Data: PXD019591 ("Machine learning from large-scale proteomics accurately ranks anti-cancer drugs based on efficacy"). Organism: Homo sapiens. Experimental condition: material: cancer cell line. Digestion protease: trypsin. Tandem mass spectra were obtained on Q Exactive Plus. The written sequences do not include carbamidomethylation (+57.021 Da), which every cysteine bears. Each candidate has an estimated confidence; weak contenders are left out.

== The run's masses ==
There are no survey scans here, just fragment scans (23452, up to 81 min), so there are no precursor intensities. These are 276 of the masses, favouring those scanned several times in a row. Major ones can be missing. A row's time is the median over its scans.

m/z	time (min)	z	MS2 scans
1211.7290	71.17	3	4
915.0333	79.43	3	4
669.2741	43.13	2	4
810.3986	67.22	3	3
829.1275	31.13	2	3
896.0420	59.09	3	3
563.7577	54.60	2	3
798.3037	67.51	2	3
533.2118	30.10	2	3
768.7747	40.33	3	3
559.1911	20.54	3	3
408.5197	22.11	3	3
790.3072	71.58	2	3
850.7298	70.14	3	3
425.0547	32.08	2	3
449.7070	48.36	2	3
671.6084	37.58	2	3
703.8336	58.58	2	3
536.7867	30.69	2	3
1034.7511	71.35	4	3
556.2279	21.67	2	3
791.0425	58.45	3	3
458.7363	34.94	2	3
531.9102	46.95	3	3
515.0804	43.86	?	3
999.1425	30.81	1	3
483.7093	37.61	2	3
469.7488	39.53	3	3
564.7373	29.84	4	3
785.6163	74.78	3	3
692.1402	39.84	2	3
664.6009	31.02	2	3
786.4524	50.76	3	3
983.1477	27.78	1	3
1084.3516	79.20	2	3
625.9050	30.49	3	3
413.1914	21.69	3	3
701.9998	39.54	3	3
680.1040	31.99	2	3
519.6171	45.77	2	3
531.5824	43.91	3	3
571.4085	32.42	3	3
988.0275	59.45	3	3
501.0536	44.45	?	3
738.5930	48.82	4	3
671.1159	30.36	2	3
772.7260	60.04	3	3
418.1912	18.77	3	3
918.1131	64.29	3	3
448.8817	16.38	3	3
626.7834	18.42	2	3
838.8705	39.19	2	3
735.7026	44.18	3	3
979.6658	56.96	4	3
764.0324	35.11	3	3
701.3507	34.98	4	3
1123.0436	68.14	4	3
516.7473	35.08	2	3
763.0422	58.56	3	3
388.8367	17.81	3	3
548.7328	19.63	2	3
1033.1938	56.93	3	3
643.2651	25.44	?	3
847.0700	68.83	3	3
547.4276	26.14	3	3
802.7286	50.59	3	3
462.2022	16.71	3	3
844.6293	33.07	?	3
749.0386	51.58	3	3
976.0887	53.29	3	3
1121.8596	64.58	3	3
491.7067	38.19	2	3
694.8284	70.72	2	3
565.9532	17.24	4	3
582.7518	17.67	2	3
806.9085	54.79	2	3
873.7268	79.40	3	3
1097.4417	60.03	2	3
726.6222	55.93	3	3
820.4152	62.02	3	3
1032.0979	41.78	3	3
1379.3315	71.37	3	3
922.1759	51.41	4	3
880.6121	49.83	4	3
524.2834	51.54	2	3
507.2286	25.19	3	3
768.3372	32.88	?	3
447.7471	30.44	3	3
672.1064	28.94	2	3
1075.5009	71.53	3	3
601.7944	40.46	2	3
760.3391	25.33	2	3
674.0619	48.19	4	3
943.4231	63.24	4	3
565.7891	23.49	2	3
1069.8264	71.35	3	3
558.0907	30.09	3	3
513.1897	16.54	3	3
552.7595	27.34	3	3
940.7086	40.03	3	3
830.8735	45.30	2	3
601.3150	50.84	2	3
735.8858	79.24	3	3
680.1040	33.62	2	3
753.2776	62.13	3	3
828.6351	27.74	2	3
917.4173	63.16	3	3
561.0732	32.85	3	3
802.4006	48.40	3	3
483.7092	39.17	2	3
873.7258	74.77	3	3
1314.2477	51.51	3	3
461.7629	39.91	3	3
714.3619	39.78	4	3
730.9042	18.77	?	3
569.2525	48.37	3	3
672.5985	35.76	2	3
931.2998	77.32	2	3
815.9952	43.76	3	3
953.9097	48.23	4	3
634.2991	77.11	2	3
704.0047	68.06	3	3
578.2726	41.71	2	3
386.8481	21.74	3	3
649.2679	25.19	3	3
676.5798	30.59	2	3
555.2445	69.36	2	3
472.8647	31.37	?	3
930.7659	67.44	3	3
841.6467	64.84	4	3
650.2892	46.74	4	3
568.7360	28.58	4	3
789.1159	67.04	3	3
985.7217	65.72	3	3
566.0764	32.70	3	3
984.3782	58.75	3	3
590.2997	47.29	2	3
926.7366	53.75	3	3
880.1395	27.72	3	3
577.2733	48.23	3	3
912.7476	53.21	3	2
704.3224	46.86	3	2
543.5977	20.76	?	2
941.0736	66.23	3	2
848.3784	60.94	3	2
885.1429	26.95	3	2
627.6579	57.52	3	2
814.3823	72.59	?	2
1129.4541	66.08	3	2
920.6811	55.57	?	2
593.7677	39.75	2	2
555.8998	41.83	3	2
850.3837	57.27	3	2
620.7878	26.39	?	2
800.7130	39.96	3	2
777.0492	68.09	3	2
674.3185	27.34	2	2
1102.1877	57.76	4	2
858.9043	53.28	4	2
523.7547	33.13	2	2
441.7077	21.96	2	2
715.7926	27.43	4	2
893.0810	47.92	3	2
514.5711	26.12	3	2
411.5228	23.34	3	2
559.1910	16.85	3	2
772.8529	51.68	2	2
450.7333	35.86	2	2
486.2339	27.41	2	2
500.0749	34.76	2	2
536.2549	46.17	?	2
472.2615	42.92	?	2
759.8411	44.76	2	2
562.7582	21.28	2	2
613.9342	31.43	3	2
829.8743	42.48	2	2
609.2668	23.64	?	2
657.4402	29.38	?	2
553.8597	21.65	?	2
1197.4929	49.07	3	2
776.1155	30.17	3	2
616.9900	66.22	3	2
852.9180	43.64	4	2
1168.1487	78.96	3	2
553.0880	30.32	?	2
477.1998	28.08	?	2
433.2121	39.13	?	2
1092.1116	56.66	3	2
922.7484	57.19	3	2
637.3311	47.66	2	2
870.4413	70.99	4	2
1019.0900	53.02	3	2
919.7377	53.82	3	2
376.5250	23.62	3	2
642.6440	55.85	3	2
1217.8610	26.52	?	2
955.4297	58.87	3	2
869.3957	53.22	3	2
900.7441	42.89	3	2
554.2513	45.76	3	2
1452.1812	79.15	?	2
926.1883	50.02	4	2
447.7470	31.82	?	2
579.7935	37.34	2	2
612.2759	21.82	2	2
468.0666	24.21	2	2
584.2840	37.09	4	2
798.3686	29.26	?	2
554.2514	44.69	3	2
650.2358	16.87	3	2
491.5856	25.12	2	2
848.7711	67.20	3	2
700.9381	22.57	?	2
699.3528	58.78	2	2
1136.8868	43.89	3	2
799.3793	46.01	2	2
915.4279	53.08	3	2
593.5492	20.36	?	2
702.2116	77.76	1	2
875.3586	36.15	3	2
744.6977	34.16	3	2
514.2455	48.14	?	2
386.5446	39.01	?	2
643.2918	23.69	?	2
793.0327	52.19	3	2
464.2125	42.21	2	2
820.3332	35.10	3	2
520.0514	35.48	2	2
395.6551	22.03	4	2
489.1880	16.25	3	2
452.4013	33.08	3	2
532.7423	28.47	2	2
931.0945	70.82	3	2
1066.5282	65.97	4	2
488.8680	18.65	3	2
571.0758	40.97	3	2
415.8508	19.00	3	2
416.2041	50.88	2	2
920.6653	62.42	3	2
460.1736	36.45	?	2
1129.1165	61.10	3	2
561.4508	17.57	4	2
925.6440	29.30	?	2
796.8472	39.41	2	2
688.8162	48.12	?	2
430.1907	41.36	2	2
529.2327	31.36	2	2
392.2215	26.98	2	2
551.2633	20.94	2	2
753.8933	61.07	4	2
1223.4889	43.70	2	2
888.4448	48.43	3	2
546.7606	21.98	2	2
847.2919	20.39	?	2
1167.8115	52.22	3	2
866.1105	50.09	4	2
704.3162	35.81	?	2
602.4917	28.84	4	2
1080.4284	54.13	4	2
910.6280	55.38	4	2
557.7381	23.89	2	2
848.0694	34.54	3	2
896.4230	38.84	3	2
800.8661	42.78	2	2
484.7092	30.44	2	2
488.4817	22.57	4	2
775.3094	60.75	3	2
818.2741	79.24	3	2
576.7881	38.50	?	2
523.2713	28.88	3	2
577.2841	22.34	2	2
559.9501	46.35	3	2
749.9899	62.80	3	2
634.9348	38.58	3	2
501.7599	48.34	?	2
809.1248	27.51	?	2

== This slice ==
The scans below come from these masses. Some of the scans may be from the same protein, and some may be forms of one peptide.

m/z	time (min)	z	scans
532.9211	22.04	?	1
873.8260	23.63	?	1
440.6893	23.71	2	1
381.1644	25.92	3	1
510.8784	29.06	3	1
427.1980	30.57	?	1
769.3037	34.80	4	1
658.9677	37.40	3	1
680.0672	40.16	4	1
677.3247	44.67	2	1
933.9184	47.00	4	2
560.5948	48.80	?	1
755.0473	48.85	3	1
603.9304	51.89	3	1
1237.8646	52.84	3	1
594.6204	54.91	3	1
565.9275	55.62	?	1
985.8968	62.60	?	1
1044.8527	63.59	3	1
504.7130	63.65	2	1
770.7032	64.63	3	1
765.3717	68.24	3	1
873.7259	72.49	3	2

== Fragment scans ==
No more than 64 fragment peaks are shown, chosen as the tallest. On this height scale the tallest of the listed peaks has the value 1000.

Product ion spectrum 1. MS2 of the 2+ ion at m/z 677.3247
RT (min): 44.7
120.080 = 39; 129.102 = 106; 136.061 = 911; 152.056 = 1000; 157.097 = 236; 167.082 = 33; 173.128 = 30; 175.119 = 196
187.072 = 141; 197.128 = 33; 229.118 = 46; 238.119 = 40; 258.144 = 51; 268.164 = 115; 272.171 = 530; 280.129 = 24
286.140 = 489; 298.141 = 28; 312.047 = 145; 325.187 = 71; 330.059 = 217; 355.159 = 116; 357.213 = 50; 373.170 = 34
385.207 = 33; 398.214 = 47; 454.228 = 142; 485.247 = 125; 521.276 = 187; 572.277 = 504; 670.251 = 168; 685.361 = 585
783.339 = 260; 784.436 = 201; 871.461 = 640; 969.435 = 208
Peptide call: VGEVSVLSSGS[Phospho]PR
Certainty: 0.95
Source protein: Histone-lysine N-methyltransferase 2D (KMT2D, O14686)
Peak assignments: a2 (129.102), b2 (157.097), y1 (175.119), internal-GE (187.072), internal-EV (229.118), a3 (258.144), y2 (272.171), b3 (286.140), a4 (357.213), internal-GEVS (373.170), b4 (385.207), y4-H3PO4 (398.214), b5-H2O (454.228), y5-H3PO4 (485.247), y6-H3PO4 (572.277), y6 (670.251), y7-H3PO4 (685.361), y7 (783.339), y8-H3PO4 (784.436), y9-H3PO4 (871.461), y9 (969.435)

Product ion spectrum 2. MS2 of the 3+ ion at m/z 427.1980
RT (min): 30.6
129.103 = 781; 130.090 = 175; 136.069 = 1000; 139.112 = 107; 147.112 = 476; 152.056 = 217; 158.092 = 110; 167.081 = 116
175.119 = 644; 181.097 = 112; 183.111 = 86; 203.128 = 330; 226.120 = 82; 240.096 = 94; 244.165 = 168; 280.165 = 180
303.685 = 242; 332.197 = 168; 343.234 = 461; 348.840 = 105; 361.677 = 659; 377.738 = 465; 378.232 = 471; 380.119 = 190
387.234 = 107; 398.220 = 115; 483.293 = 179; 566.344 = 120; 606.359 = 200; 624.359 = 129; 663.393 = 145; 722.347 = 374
Peptide call: KDFLAM[Oxidation]FS[Phospho]PK
Certainty: 0.50
Source protein: Leupaxin (LPXN, O60711), if the peptide is right
Peak assignments: y1-H2O (129.103), y1 (147.112), b2-H2O (226.120), y2 (244.165), b6 2+ (361.677), b6 (722.347)

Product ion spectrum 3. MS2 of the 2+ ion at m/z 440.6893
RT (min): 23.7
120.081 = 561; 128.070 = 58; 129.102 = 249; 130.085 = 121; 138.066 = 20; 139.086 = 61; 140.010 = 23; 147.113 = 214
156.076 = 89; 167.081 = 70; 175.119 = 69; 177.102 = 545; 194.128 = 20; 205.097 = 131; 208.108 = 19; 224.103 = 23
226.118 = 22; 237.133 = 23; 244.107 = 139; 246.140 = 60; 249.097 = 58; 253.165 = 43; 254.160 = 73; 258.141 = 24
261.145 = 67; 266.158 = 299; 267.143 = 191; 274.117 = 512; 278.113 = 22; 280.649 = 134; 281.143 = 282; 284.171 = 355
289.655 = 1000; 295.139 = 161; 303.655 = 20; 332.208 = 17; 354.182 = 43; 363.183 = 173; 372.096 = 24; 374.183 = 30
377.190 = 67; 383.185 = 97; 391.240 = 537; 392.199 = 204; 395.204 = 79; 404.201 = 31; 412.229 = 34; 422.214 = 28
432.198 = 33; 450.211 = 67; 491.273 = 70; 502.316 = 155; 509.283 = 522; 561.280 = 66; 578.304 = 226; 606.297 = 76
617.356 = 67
Peptide call: GFS[Phospho]PQHK
Certainty: 0.99
Source protein: Protein phosphatase 3 catalytic subunit alpha (PPP3CA, Q08209)
Peak assignments: immonium F (120.081), y1-H2O (129.102), y1-NH3 (130.085), y1 (147.113), a2 (177.102), b2 (205.097), internal-PQ (226.118), y2-NH3 (267.143), b3-H3PO4 (274.117), y2 (284.171), y5-H3PO4 2+ (289.655), b3 (372.096), y3-NH3 (395.204), y3 (412.229), y4-H2O (491.273), y4 (509.283), y5-H3PO4 (578.304)

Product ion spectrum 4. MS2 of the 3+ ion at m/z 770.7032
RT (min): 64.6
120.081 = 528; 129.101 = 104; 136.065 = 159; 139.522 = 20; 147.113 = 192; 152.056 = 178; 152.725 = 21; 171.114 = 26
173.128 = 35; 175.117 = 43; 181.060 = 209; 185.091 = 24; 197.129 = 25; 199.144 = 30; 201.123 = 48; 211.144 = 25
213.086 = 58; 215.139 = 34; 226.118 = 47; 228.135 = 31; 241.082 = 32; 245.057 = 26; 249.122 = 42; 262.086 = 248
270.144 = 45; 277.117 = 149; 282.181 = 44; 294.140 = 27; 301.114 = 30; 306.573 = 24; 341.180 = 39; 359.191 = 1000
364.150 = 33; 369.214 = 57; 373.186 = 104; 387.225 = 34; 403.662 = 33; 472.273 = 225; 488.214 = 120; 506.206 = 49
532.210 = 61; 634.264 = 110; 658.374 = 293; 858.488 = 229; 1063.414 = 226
Peptide call: NM[Oxidation]PFQDGQEFELSISVLPDK
Certainty: 0.90
Source protein: Galectin-10 (CLC, Q05315)
Peak assignments: immonium F (120.081), y1-H2O (129.101), y1 (147.113), internal-LS-CO (173.128), internal-PD-CO (185.091), internal-LS (201.123), internal-LP (211.144), internal-PD (213.086), b2-NH3 (245.057), internal-EF-CO (249.122), b2 (262.086), internal-EF (277.117), internal-QDG (301.114), y3-H2O (341.180), y3 (359.191), internal-PFQ (373.186), internal-SISV (387.225), y4 (472.273), internal-PFQD (488.214), b4 (506.206), b5 (634.264), y6 (658.374), y8 (858.488), b9 (1063.414)

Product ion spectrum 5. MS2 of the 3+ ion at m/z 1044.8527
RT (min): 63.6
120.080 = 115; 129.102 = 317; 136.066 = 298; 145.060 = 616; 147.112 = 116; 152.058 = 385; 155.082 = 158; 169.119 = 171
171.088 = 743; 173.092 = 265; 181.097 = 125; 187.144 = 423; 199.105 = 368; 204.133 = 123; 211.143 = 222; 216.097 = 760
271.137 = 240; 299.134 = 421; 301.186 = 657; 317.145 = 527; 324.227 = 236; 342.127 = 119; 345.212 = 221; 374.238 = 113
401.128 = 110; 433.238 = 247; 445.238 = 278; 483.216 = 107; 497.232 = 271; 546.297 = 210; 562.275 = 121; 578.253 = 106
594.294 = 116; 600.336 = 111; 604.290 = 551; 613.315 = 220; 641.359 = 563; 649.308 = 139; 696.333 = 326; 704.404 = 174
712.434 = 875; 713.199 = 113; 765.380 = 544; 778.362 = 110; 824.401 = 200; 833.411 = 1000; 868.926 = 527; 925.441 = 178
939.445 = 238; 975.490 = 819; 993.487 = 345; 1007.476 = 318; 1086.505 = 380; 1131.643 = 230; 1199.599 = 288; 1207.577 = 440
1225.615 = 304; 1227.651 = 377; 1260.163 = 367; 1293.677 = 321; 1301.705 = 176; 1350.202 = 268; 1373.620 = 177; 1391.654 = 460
Peptide call: not identified

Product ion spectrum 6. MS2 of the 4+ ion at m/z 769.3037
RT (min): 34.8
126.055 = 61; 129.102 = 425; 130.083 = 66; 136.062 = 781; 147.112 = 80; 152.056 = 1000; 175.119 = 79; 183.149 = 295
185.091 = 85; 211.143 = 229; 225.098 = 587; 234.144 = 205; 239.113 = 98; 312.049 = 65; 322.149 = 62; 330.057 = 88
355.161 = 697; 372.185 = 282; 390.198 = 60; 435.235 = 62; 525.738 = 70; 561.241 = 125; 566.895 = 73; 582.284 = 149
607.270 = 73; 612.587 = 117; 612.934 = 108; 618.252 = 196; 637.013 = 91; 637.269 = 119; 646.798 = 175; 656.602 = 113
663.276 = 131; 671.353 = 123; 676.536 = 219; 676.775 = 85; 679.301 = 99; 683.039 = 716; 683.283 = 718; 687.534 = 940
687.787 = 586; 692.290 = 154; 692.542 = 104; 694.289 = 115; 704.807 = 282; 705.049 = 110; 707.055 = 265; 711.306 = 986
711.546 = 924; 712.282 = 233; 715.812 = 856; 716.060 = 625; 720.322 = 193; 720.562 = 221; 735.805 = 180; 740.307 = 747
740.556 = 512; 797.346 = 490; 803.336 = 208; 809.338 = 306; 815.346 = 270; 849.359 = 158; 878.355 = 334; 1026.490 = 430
Peptide call: LPSHSFEIDHEDADKDEDTTS[Phospho]HSS[Phospho]SK
Certainty: 0.15
Other possibilities: LPSHSFEIDHEDADKDEDTTS[Phospho]HS[Phospho]SSK, 0.15; LPSHSFEIDHEDADKDEDTT[Phospho]SHSS[Phospho]SK, 0.10; LPSHSFEIDHEDADKDEDT[Phospho]TSHSS[Phospho]SK, 0.10
Source protein: Dedicator of cytokinesis protein 10 (DOCK10, Q96BY6), if the peptide is right
Peak assignments (top candidate): y1-H2O (129.102), y1 (147.112), a2 (183.149), b2 (211.143), y2 (234.144), y4-H3PO4 (390.198), b4 (435.235), b10 2+ (582.284), b16 3+ (612.934), b11 2+ (646.798), b18 3+ (694.289), b14 2+ (797.346), b9 (1026.490)

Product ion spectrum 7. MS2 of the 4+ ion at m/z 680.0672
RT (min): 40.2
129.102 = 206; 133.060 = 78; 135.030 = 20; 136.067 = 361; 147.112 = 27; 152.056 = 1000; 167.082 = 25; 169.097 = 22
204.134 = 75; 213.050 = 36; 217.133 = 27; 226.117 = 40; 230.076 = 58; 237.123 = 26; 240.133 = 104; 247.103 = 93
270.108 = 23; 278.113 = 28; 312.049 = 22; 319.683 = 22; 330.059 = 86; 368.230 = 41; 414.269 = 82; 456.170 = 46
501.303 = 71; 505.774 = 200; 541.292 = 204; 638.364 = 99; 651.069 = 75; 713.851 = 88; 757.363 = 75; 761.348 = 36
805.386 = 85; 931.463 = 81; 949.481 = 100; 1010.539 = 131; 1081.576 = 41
Peptide call: EKKPGDGEVS[Phospho]PSTEDAPFQHSPLGK
Certainty: 0.85
Other possibilities: EKKPGDGEVSPS[Phospho]TEDAPFQHSPLGK, 0.05
Source protein: Germinal-center associated nuclear protein (MCM3AP, O60318)
Peak assignments (top candidate): y1-H2O (129.102), y1 (147.112), y2 (204.134), internal-GDG (230.076), b2-H2O (240.133), internal-PGD (270.108), y6 2+ (319.683), b3-H2O (368.230), y4 (414.269), internal-PGDGE (456.170), y5 (501.303), y9 2+ (505.774), y10 2+ (541.292), y6 (638.364), y13 2+ (713.851), y14 2+ (757.363), y9 (1010.539), y10 (1081.576)

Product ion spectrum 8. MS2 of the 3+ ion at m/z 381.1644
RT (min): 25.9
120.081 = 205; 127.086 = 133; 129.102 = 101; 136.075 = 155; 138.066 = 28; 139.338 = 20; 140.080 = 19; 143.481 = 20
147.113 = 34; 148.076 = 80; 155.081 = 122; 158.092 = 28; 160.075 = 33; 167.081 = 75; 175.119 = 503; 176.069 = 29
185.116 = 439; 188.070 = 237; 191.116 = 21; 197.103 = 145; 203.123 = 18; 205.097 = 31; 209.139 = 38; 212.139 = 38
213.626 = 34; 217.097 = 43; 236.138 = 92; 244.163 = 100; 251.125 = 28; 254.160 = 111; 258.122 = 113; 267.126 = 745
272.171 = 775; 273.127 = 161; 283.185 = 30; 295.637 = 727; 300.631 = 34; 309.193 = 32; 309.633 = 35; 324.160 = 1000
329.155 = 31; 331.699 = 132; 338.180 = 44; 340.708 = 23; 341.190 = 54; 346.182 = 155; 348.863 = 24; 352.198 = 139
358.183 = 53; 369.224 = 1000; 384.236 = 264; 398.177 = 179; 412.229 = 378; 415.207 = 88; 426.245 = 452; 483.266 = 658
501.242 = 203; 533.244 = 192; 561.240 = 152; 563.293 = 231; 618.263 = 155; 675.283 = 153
Peptide call: GRDS[Phospho]YGGPPR
Certainty: 0.99
Source protein: RNA-binding motif protein, X chromosome (RBMX, P38159) (or a close relative)
Peak assignments: internal-GP-CO (127.086), immonium Y (136.075), internal-GP (155.081), y1-NH3 (158.092), y1 (175.119), y3 2+ (185.116), b2-NH3 (197.103), y4 2+ (213.626), y2-H2O (254.160), y2 (272.171), b6-H3PO4 2+ (309.633), b3 (329.155), y3-NH3 (352.198), y7-H3PO4 2+ (358.183), y3 (369.224), b4-H3PO4 (398.177), y4 (426.245), y5 (483.266), b5-H3PO4 (561.240), b6-H3PO4 (618.263), b7-H3PO4 (675.283)

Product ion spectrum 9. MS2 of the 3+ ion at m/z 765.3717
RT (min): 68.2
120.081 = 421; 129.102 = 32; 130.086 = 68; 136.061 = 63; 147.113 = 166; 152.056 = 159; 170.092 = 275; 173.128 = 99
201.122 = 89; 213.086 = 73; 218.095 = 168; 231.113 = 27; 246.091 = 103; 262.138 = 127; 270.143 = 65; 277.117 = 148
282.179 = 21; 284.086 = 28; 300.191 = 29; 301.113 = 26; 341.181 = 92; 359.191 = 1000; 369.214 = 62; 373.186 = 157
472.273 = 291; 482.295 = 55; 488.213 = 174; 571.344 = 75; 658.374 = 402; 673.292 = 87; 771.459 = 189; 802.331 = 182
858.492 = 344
Compared with scan 4, the neutral mass is about 15.99 Da lighter. Shared peaks include scan 4's y1, y3, y4, y6 and y8. Moved by the same mass: scan 4's b2 to 246.091.
Peptide call: NMPFQDGQEFELSISVLPDK
Certainty: 0.90
Source protein: Galectin-10 (CLC, Q05315)
Peak assignments: immonium F (120.081), y1-H2O (129.102), y1-NH3 (130.086), y1 (147.113), internal-LS-CO (173.128), internal-LS (201.122), internal-PD (213.086), a2 (218.095), b2 (246.091), y2 (262.138), internal-EF (277.117), internal-ISV-H2O (282.179), internal-ISV (300.191), internal-QDG (301.113), y3-H2O (341.181), y3 (359.191), internal-PFQ (373.186), y4 (472.273), internal-PFQD (488.213), y5 (571.344), y6 (658.374), internal-PFQDGQ (673.292), y7 (771.459), y8 (858.492)

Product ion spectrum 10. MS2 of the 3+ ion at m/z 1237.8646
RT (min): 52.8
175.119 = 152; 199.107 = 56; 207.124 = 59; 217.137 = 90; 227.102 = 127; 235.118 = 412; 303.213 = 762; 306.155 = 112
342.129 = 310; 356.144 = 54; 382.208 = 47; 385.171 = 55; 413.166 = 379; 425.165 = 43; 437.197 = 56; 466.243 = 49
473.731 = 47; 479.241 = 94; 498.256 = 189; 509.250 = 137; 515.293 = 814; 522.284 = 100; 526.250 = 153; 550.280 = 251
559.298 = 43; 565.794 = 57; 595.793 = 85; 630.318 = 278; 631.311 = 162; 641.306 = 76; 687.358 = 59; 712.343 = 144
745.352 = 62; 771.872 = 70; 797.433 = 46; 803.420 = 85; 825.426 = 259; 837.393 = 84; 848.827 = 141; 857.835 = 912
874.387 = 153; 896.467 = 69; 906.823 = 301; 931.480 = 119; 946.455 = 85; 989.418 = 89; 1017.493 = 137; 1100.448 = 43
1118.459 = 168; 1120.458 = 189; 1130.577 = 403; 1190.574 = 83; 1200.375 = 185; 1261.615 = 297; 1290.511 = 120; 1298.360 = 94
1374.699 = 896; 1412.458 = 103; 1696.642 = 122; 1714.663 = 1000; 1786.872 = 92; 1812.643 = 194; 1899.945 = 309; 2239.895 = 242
Peptide call: MLPHAPGVQMQAIPEDAIPEES[Phospho]GDEDEDDPDKR
Certainty: 0.99
Source protein: Histone deacetylase 1 (HDAC1, Q13547)
Peak assignments: y1 (175.119), internal-PE-CO (199.107), internal-PH-CO (207.124), a2 (217.137), internal-PE (227.102), internal-PH (235.118), y2 (303.213), internal-PHA (306.155), internal-PED (342.129), internal-PEE (356.144), internal-PGVQ (382.208), internal-PEDA (413.166), b9 2+ (466.243), b4 (479.241), y4 (515.293), a5 (522.284), internal-PEDAI (526.250), b5 (550.280), internal-PHAPGV (559.298), b11 2+ (595.793), y5 (630.318), b12 2+ (631.311), internal-PGVQMQ (641.306), y6 (745.352), b8 (803.420), y15-H3PO4 2+ (857.835), y7 (874.387), y15 2+ (906.823), b9 (931.480), y8 (989.418), y9-H2O (1100.448), y9 (1118.459), y20-H3PO4 2+ (1120.458), b11 (1190.574), b12 (1261.615), y11 (1290.511), b13 (1374.699), y15-H3PO4 (1714.663), b17 (1786.872), y15 (1812.643), b18 (1899.945), y20-H3PO4 (2239.895)

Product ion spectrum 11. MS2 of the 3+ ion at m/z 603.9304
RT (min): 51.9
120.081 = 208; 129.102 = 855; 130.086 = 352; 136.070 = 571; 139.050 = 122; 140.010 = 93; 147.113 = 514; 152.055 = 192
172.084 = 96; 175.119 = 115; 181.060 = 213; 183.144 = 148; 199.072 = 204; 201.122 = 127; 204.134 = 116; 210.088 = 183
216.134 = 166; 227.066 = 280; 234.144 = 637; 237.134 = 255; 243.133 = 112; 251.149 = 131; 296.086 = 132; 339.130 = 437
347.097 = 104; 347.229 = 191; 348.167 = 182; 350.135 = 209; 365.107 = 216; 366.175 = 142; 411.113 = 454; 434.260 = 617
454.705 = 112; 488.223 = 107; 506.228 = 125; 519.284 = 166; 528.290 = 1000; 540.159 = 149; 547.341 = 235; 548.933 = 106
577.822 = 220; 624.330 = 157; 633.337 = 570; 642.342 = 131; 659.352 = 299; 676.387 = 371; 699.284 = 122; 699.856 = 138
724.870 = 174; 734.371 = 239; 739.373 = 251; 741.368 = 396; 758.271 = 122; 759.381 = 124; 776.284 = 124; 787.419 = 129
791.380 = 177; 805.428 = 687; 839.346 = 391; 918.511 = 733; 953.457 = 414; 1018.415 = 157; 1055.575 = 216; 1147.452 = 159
Peptide call: EDS[Phospho]DEVHLEELSLSK
Certainty: 0.99
Source protein: Lymphocyte-specific protein 1 (LSP1, P33241)
Peak assignments: y1-H2O (129.102), y1-NH3 (130.086), y1 (147.113), internal-LS (201.122), y2-H2O (216.134), b2-H2O (227.066), y2 (234.144), internal-VH (237.134), internal-LE (243.133), internal-HL (251.149), y3 (347.229), internal-EVH-H2O (348.167), internal-EVH (366.175), y4 (434.260), y9-H2O 2+ (519.284), y9 2+ (528.290), y5 (547.341), y10 2+ (577.822), y11-H2O 2+ (633.337), y11 2+ (642.342), y6-NH3 (659.352), y6 (676.387), y12 2+ (699.856), y13-H3PO4 2+ (734.371), y7-H2O (787.419), y7 (805.428), y8 (918.511), y9 (1055.575)

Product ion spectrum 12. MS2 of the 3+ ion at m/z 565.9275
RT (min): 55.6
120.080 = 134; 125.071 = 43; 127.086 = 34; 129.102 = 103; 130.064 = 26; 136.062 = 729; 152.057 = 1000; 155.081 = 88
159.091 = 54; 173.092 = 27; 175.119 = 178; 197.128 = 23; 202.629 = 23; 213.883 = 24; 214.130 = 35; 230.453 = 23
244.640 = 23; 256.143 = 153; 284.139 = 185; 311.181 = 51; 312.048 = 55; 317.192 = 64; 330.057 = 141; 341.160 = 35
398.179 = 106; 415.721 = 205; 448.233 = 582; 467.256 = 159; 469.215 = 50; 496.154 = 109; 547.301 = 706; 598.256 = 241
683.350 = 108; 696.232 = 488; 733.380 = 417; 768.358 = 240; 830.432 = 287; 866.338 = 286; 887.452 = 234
Peptide call: RGS[Phospho]DAELGPWVMAAR
Certainty: 0.99
Source protein: Zinc finger protein 394 (ZNF394, Q53GI3)
Peak assignments: internal-GP-CO (127.086), internal-GP (155.081), immonium W (159.091), y1 (175.119), b2 (214.130), internal-PW-CO (256.143), internal-PW (284.139), y3 (317.192), internal-GPW (341.160), b4-H3PO4 (398.179), y7 2+ (415.721), y4 (448.233), b5-H3PO4 (469.215), b4 (496.154), y5 (547.301), b6-H3PO4 (598.256), b6 (696.232), y6 (733.380), b8-H3PO4 (768.358), y7 (830.432), b8 (866.338), y8 (887.452)

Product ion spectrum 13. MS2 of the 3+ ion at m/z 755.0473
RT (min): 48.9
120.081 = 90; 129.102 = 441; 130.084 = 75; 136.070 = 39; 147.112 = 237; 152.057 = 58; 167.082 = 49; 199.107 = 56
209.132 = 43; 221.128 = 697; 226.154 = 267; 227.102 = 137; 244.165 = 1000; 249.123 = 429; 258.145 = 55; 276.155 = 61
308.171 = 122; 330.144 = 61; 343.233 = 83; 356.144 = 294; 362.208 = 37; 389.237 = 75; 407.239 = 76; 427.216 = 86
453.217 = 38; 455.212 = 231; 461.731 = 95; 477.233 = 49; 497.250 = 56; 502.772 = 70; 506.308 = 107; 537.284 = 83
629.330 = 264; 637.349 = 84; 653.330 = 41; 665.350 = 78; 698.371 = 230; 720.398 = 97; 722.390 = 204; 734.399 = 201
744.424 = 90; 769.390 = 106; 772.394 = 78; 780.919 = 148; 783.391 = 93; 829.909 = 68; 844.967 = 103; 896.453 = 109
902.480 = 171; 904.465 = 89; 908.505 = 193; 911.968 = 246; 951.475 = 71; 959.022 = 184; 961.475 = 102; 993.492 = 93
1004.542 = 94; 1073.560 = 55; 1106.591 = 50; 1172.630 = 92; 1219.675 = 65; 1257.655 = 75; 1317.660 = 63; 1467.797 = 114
Peptide call: TFLDKDAQRLS[Phospho]PIPEEVPK
Certainty: 0.99
Source protein: Remodeling and spacing factor 1 (RSF1, Q96T23)
Peak assignments: immonium F (120.081), y1-H2O (129.102), y1-NH3 (130.084), y1 (147.112), internal-PE-CO (199.107), a2 (221.128), y2-H2O (226.154), internal-PE (227.102), y2 (244.165), b2 (249.123), y3 (343.233), internal-PEE (356.144), b3 (362.208), internal-PEEV (455.212), b4 (477.233), b11-H3PO4 2+ (629.330), internal-PIPEEV (665.350), y6 (698.371), precursor-H3PO4 3+ (722.390), b13-H3PO4 2+ (734.399), y13 2+ (772.394), y14-H3PO4 2+ (780.919), b13 2+ (783.391), y14 2+ (829.909), y15-H3PO4 2+ (844.967), y16-H3PO4 2+ (902.480), y8 (908.505), b16-H3PO4 2+ (911.968), y16 2+ (951.475), y17-H3PO4 2+ (959.022), b11-H3PO4 (1257.655), b13-H3PO4 (1467.797)

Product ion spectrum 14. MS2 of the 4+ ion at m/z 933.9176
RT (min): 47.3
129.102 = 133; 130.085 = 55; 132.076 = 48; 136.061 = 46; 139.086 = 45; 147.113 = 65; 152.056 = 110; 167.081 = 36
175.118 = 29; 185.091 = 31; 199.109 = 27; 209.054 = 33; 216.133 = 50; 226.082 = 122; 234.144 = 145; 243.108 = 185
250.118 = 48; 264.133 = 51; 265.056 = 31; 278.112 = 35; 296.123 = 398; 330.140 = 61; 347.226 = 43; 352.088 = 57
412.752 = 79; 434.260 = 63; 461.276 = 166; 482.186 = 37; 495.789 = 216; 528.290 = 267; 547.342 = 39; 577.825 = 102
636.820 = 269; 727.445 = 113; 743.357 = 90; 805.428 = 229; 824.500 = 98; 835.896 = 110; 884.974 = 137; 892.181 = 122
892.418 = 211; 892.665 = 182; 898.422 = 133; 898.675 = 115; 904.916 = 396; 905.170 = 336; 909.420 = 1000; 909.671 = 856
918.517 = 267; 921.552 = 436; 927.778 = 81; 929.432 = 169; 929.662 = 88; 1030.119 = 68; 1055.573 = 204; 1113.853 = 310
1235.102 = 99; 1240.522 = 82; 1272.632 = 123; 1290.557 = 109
Relative to scan 11, the neutral mass is about 1922.87 Da heavier. Shared peaks include scan 11's y3, y4, y5, y7, y8, y9, y9 2+ and y10 2+.
Peptide call: S[Phospho]PEGEQEDRPGLHAYEKEDSDEVHLEELSLSK
Certainty: 0.75
Other possibilities: SPEGEQEDRPGLHAYEKEDS[Phospho]DEVHLEELSLSK, 0.15
Source protein: Lymphocyte-specific protein 1 (LSP1, P33241)
Peak assignments (top candidate): y1-H2O (129.102), y1-NH3 (130.085), y1 (147.113), b2-H3PO4 (167.081), y2-H2O (216.133), y2 (234.144), b2 (265.056), b3-H3PO4 (296.123), y3 (347.226), y4 (434.260), b5-H3PO4 (482.186), y9 2+ (528.290), y5 (547.342), y10 2+ (577.825), y7 (805.428), precursor-H3PO4 4+ (909.420), precursor-H3PO4 4+ isotope (909.671), y8 (918.517), y24 3+ (927.778), precursor-H2O 4+ (929.432), precursor-NH3 4+ (929.662), y9 (1055.573), y29 3+ (1113.853), b23-H3PO4 2+ (1290.557)

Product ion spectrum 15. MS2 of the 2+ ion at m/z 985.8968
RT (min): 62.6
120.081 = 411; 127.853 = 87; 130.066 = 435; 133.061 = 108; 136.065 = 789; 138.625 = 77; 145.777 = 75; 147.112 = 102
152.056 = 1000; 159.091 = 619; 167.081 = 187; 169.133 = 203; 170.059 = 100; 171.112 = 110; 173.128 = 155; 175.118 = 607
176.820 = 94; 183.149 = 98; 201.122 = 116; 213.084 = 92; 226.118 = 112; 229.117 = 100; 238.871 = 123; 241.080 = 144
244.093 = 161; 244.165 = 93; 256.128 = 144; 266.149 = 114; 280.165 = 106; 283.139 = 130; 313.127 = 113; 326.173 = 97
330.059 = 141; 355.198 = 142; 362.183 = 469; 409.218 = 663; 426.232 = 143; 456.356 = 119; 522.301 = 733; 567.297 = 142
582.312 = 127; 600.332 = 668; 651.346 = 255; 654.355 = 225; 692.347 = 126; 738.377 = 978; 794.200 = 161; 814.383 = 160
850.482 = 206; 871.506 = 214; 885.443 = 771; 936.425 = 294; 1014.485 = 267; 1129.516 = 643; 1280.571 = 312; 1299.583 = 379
Peptide call: WSGNES[Phospho]TDEFSELSFR
Certainty: 0.50
Other possibilities: WSGNEST[Phospho]DEFSELSFR, 0.45
Source protein: Leucine-rich repeat and calponin homology domain-containing protein 4 (LRCH4, O75427)
Peak assignments (top candidate): immonium F (120.081), immonium W (159.091), internal-LS-CO (173.128), y1 (175.118), internal-LS (201.122), internal-NE (244.093), b3-H2O (313.127), y3 (409.218), y4 (522.301), y5 (651.346), y6 (738.377), y7 (885.443), y8 (1014.485), y9 (1129.516), y11-H3PO4 (1299.583)

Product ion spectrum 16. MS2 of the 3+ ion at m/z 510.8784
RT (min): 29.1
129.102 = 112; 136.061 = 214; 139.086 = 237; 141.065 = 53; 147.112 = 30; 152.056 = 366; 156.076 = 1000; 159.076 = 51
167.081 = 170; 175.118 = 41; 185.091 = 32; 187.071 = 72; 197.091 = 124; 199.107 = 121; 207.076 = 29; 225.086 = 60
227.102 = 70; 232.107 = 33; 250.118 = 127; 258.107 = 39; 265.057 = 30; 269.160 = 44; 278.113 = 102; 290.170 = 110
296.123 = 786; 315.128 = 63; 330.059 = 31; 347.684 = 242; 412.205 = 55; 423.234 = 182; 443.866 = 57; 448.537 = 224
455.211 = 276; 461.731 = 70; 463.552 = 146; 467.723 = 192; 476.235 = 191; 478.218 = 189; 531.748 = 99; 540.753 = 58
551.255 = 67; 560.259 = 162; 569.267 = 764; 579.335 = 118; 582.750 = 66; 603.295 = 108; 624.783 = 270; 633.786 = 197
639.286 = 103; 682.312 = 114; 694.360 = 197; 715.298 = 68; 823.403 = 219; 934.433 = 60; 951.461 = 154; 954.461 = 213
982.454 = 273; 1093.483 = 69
Peptide call: S[Phospho]PEGEQEDRPGLH
Certainty: 0.99
Source protein: Lymphocyte-specific protein 1 (LSP1, P33241)
Peak assignments: y1 (156.076), internal-EG-CO (159.076), b2-H3PO4 (167.081), internal-EG (187.071), internal-PE-CO (199.107), internal-PE (227.102), internal-EQ (258.107), b2 (265.057), y2 (269.160), y5 2+ (290.170), b3-H3PO4 (296.123), internal-GEQ (315.128), y6 2+ (347.684), y7 2+ (412.205), y4 (423.234), y12 3+ (455.211), y8-NH3 2+ (467.723), y8 2+ (476.235), precursor-H3PO4 3+ (478.218), y9-H2O 2+ (531.748), y9 2+ (540.753), y10-H2O 2+ (560.259), y10 2+ (569.267), y5 (579.335), b11-H3PO4 2+ (582.750), y11-H2O 2+ (624.783), y11 2+ (633.786), b12-H3PO4 2+ (639.286), y12 2+ (682.312), y6 (694.360), y7 (823.403), y8-NH3 (934.433), y8 (951.461)

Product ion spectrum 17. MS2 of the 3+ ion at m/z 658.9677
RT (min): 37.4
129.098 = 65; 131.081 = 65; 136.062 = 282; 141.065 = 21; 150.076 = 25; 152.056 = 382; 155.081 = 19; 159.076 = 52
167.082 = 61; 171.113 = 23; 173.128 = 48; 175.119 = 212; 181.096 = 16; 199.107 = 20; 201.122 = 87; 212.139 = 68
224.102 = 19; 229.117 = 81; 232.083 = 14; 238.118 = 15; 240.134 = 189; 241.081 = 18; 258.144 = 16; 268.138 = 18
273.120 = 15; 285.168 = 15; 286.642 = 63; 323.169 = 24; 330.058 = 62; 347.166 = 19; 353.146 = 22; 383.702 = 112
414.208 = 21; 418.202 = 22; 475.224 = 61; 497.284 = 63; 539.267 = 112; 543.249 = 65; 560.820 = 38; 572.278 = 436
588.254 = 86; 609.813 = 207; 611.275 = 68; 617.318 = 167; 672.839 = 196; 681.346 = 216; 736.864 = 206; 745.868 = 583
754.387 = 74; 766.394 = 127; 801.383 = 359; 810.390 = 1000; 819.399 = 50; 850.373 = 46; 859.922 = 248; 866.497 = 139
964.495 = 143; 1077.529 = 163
Peptide call: GTVEEQRPPELS[Phospho]PGAGDR
Certainty: 0.99
Source protein: Leucine-rich repeat and calponin homology domain-containing protein 4 (LRCH4, O75427)
Peak assignments: a2 (131.081), b2-H2O (141.065), internal-PG (155.081), b2 (159.076), internal-TV-CO (173.128), y1 (175.119), internal-TV (201.122), internal-VE (229.117), y5 2+ (238.118), b3-H2O (240.134), b3 (258.144), y2-NH3 (273.120), internal-QR (285.168), y6 2+ (286.642), y3 (347.166), internal-EQR (414.208), y4 (418.202), y5 (475.224), y11-H3PO4 2+ (539.267), internal-EEQR (543.249), y6 (572.278), y11 2+ (588.254), b11-H2O 2+ (609.813), y12-H3PO4 2+ (617.318), y13-H3PO4 2+ (681.346), y14-H3PO4 2+ (745.868), y8-H3PO4 (754.387), y15-H3PO4 2+ (810.390), y15-H2O 2+ (850.373), y16-H3PO4 2+ (859.922), y11-H3PO4 (1077.529)

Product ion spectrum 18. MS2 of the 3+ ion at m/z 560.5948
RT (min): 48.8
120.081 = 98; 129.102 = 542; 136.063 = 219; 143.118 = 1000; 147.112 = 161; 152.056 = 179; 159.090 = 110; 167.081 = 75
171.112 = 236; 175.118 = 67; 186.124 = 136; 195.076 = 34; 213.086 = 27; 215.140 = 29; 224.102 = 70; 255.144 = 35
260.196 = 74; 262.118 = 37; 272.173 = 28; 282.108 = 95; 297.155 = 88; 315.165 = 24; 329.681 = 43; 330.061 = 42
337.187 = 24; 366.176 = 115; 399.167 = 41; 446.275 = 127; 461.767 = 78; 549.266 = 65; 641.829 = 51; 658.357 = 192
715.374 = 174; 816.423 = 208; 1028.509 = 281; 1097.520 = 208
Peptide call: GLEGKS[Phospho]PDTGPDWLK
Certainty: 0.99
Source protein: Histone-lysine N-methyltransferase 2D (KMT2D, O14686)
Peak assignments: y1-H2O (129.102), a2 (143.118), y1 (147.112), immonium W (159.090), b2 (171.112), internal-GK (186.124), internal-PD (213.086), y2 (260.196), internal-EGK-H2O (297.155), internal-EGK (315.165), y5 2+ (329.681), internal-PDW (399.167), y3 (446.275), y10-H3PO4 2+ (549.266), y12-H3PO4 2+ (641.829), y5 (658.357), y6 (715.374), y7 (816.423), y9 (1028.509), y10-H3PO4 (1097.520)

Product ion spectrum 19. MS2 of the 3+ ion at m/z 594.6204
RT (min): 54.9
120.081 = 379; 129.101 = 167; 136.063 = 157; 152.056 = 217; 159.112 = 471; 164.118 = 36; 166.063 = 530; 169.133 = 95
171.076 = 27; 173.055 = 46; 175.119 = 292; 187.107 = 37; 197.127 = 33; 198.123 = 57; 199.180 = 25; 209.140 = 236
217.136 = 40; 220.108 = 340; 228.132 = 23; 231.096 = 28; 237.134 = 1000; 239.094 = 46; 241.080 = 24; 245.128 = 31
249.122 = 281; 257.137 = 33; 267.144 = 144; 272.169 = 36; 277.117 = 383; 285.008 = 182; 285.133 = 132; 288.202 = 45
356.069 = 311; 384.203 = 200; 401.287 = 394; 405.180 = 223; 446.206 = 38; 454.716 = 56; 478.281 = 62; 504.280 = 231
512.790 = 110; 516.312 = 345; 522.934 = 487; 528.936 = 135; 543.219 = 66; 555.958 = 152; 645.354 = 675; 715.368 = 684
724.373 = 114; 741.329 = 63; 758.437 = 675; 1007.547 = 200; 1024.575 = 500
Peptide call: VHFEESS[Phospho]KLEDLLR
Certainty: 0.85
Other possibilities: VHFEES[Phospho]SKLEDLLR, 0.15
Source protein: X-ray repair cross-complementing protein 6 (XRCC6, P12956)
Peak assignments (top candidate): immonium F (120.081), y1 (175.119), a2 (209.140), b2 (237.134), y2 (288.202), b3 (384.203), y3 (401.287), y8-H3PO4 2+ (478.281), y4 (516.312), internal-HFEE (543.219), y5 (645.354), y12-H3PO4 2+ (724.373), y6 (758.437)

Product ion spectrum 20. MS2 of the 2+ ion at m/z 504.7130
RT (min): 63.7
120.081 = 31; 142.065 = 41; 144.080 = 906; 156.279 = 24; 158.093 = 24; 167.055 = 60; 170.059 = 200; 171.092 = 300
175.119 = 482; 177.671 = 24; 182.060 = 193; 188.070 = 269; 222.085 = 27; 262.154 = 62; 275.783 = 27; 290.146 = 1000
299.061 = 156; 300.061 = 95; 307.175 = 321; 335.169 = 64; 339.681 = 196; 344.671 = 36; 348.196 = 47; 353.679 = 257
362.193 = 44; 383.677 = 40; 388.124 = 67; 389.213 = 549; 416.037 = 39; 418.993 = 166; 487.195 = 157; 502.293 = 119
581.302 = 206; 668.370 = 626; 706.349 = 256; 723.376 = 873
Peptide call: IFQS[Phospho]YDR
Certainty: 0.80
Other possibilities: IFQSY[Phospho]DR, 0.05
Source protein: Protein FAM91A1 (FAM91A1, Q658Y4) (or a close relative)
Peak assignments (top candidate): immonium F (120.081), y1-NH3 (158.093), y1 (175.119), y2 (290.146), b3 (389.213)

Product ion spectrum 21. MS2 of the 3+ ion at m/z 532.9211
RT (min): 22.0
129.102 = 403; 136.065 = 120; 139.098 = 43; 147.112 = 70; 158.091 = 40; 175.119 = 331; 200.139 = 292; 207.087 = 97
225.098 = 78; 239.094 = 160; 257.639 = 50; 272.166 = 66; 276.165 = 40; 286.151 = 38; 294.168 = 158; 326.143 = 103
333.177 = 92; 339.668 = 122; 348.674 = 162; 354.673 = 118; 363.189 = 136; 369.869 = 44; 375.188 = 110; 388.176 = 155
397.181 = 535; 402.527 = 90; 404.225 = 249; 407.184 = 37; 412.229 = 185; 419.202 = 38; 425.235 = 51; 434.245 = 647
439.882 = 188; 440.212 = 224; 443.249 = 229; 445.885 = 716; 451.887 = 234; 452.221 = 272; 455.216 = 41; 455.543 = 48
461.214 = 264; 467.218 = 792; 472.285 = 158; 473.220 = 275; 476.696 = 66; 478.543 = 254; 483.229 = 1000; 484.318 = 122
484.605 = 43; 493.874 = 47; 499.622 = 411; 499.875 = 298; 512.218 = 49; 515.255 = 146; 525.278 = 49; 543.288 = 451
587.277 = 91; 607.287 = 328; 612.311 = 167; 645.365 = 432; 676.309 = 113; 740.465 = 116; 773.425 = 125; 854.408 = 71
Peptide call: KASQQS[Phospho]NQIQTQR
Certainty: 0.80
Other possibilities: KAS[Phospho]QQSNQIQTQR, 0.20
Source protein: CTD small phosphatase-like protein 2 (CTDSPL2, Q05D32)
Peak assignments (top candidate): y1-NH3 (158.091), y1 (175.119), b2 (200.139), y4-H2O 2+ (257.639), y2-NH3 (286.151), y3 (404.225), b8 2+ (476.696), y4-NH3 (515.255), b5-H2O (525.278), b5 (543.288), b6-H3PO4 (612.311), y5 (645.365), y6 (773.425), b8-H3PO4 (854.408)

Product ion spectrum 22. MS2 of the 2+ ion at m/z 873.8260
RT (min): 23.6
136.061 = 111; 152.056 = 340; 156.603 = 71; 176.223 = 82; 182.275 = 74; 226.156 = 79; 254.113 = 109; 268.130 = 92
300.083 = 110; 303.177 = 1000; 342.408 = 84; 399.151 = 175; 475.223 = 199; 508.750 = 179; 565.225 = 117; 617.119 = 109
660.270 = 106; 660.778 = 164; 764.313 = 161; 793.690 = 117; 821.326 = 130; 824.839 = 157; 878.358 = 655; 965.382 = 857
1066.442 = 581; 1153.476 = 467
Peptide call: VDDS[Phospho]PSTSGGSSDGDQR
Certainty: 0.99
Source protein: Ubiquitin-conjugating enzyme E2 E2 (UBE2E2, Q96LR5)
Peak assignments: y2 (303.177), b4-H3PO4 (399.151), y4 (475.223), y6-NH3 (660.270), y7 (764.313), y8 (821.326), precursor-H3PO4 2+ (824.839), y9 (878.358), y10 (965.382), y11 (1066.442), y12 (1153.476)

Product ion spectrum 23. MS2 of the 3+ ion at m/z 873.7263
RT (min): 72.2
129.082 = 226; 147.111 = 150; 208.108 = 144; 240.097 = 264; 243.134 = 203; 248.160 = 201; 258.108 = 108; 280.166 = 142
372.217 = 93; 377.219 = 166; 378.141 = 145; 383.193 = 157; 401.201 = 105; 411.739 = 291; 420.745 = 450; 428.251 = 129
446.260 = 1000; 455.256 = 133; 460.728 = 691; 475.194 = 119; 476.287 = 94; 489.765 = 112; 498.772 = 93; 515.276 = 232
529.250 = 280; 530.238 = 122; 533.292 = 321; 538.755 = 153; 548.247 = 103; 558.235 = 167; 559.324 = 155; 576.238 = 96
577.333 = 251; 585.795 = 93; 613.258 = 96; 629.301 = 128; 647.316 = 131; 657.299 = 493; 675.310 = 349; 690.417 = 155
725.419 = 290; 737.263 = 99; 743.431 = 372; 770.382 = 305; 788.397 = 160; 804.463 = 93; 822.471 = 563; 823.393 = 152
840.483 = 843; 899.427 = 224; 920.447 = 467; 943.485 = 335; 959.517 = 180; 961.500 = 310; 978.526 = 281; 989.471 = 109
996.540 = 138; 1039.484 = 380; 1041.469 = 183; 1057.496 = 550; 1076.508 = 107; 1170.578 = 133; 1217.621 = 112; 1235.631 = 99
Peptide call: TPS[Phospho]PLVLEGT[Phospho]IEQSSPPLS[Phospho]PTTK
Certainty: 0.50
Other possibilities: T[Phospho]PSPLVLEGT[Phospho]IEQSSPPLS[Phospho]PTTK, 0.40; T[Phospho]PS[Phospho]PLVLEGTIEQSSPPLS[Phospho]PTTK, 0.05
Source protein: Lymphocyte-specific protein 1 (LSP1, P33241)
Peak assignments (top candidate): y1 (147.111), internal-EQ-H2O (240.097), internal-LE (243.134), y2 (248.160), internal-EQ (258.108), internal-S[Phospho]PL (378.141), y8-H3PO4 2+ (411.739), y4-H2O (428.251), y4 (446.260), y9-H3PO4 2+ (455.256), y8 2+ (460.728), internal-PS[Phospho]PL (475.194), y10-H3PO4 2+ (498.772), y5-H3PO4 (515.276), y10-H2O 2+ (538.755), a5 (548.247), b5-H2O (558.235), b5 (576.238), b6-H3PO4 (577.333), y5 (613.258), a6 (647.316), b6-H2O (657.299), b6 (675.310), b7-H3PO4 (690.417), y7-H3PO4 (725.419), b7-H2O (770.382), b7 (788.397), y8-H3PO4 (822.471), y7 (823.393), b8-H2O (899.427), y8 (920.447), y9-H2O (989.471), y10-H3PO4 (996.540), b10-H3PO4 (1057.496), y10-H2O (1076.508), b11-H3PO4 (1170.578)

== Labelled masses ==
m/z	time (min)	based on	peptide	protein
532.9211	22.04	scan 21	KASQQS[Phospho]NQIQTQR (site uncertain)	CTDSPL2
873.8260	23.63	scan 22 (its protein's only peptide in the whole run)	VDDS[Phospho]PSTSGGSSDGDQR	UBE2E2 (rests on one peptide)
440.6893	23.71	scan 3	GFS[Phospho]PQHK	PPP3CA
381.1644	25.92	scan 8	GRDS[Phospho]YGGPPR	RBMX (or a close relative)
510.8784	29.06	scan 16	S[Phospho]PEGEQEDRPGLH	LSP1
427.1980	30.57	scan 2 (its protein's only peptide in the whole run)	KDFLAM[Oxidation]FS[Phospho]PK (only a guess)	LPXN, if the peptide is right (rests on one peptide)
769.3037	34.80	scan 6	LPSHSFEIDHEDADKDEDTTS[Phospho]HSS[Phospho]SK (only a guess)	DOCK10, if the peptide is right
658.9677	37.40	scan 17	GTVEEQRPPELS[Phospho]PGAGDR	LRCH4
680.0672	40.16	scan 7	EKKPGDGEVS[Phospho]PSTEDAPFQHSPLGK (site uncertain)	MCM3AP
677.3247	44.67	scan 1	VGEVSVLSSGS[Phospho]PR	KMT2D
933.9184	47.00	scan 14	S[Phospho]PEGEQEDRPGLHAYEKEDSDEVHLEELSLSK (site uncertain)	LSP1
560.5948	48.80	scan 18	GLEGKS[Phospho]PDTGPDWLK	KMT2D
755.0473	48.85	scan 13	TFLDKDAQRLS[Phospho]PIPEEVPK	RSF1
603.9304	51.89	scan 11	EDS[Phospho]DEVHLEELSLSK	LSP1
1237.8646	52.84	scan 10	MLPHAPGVQMQAIPEDAIPEES[Phospho]GDEDEDDPDKR	HDAC1
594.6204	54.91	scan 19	VHFEESS[Phospho]KLEDLLR (site uncertain)	XRCC6
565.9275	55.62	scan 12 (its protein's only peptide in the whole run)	RGS[Phospho]DAELGPWVMAAR	ZNF394 (rests on one peptide)
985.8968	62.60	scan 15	WSGNES[Phospho]TDEFSELSFR (site uncertain)	LRCH4
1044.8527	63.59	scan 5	unlabelled	-
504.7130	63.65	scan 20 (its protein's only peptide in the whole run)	IFQS[Phospho]YDR (site uncertain)	FAM91A1 (or a close relative) (rests on one peptide)
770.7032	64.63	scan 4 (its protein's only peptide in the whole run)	NM[Oxidation]PFQDGQEFELSISVLPDK	CLC (rests on one peptide)
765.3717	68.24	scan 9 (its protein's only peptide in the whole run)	NMPFQDGQEFELSISVLPDK	CLC (rests on one peptide)
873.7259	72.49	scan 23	TPS[Phospho]PLVLEGT[Phospho]IEQSSPPLS[Phospho]PTTK (site uncertain)	LSP1

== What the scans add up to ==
- Scans 1 and 18: 2 peptides of Histone-lysine N-methyltransferase 2D (KMT2D, O14686). These scans cover residues 38-50 and 4844-4858 of its 5537 residues.
- Scans 11, 14, 16 and 23: 4 peptides of Lymphocyte-specific protein 1 (LSP1, P33241). These scans cover residues 111-142 and 175-197 of its 339 residues.
- Scans 15 and 17: 2 peptides of Leucine-rich repeat and calponin homology domain-containing protein 4 (LRCH4, O75427). These scans cover residues 312-327 and 369-386 of its 683 residues.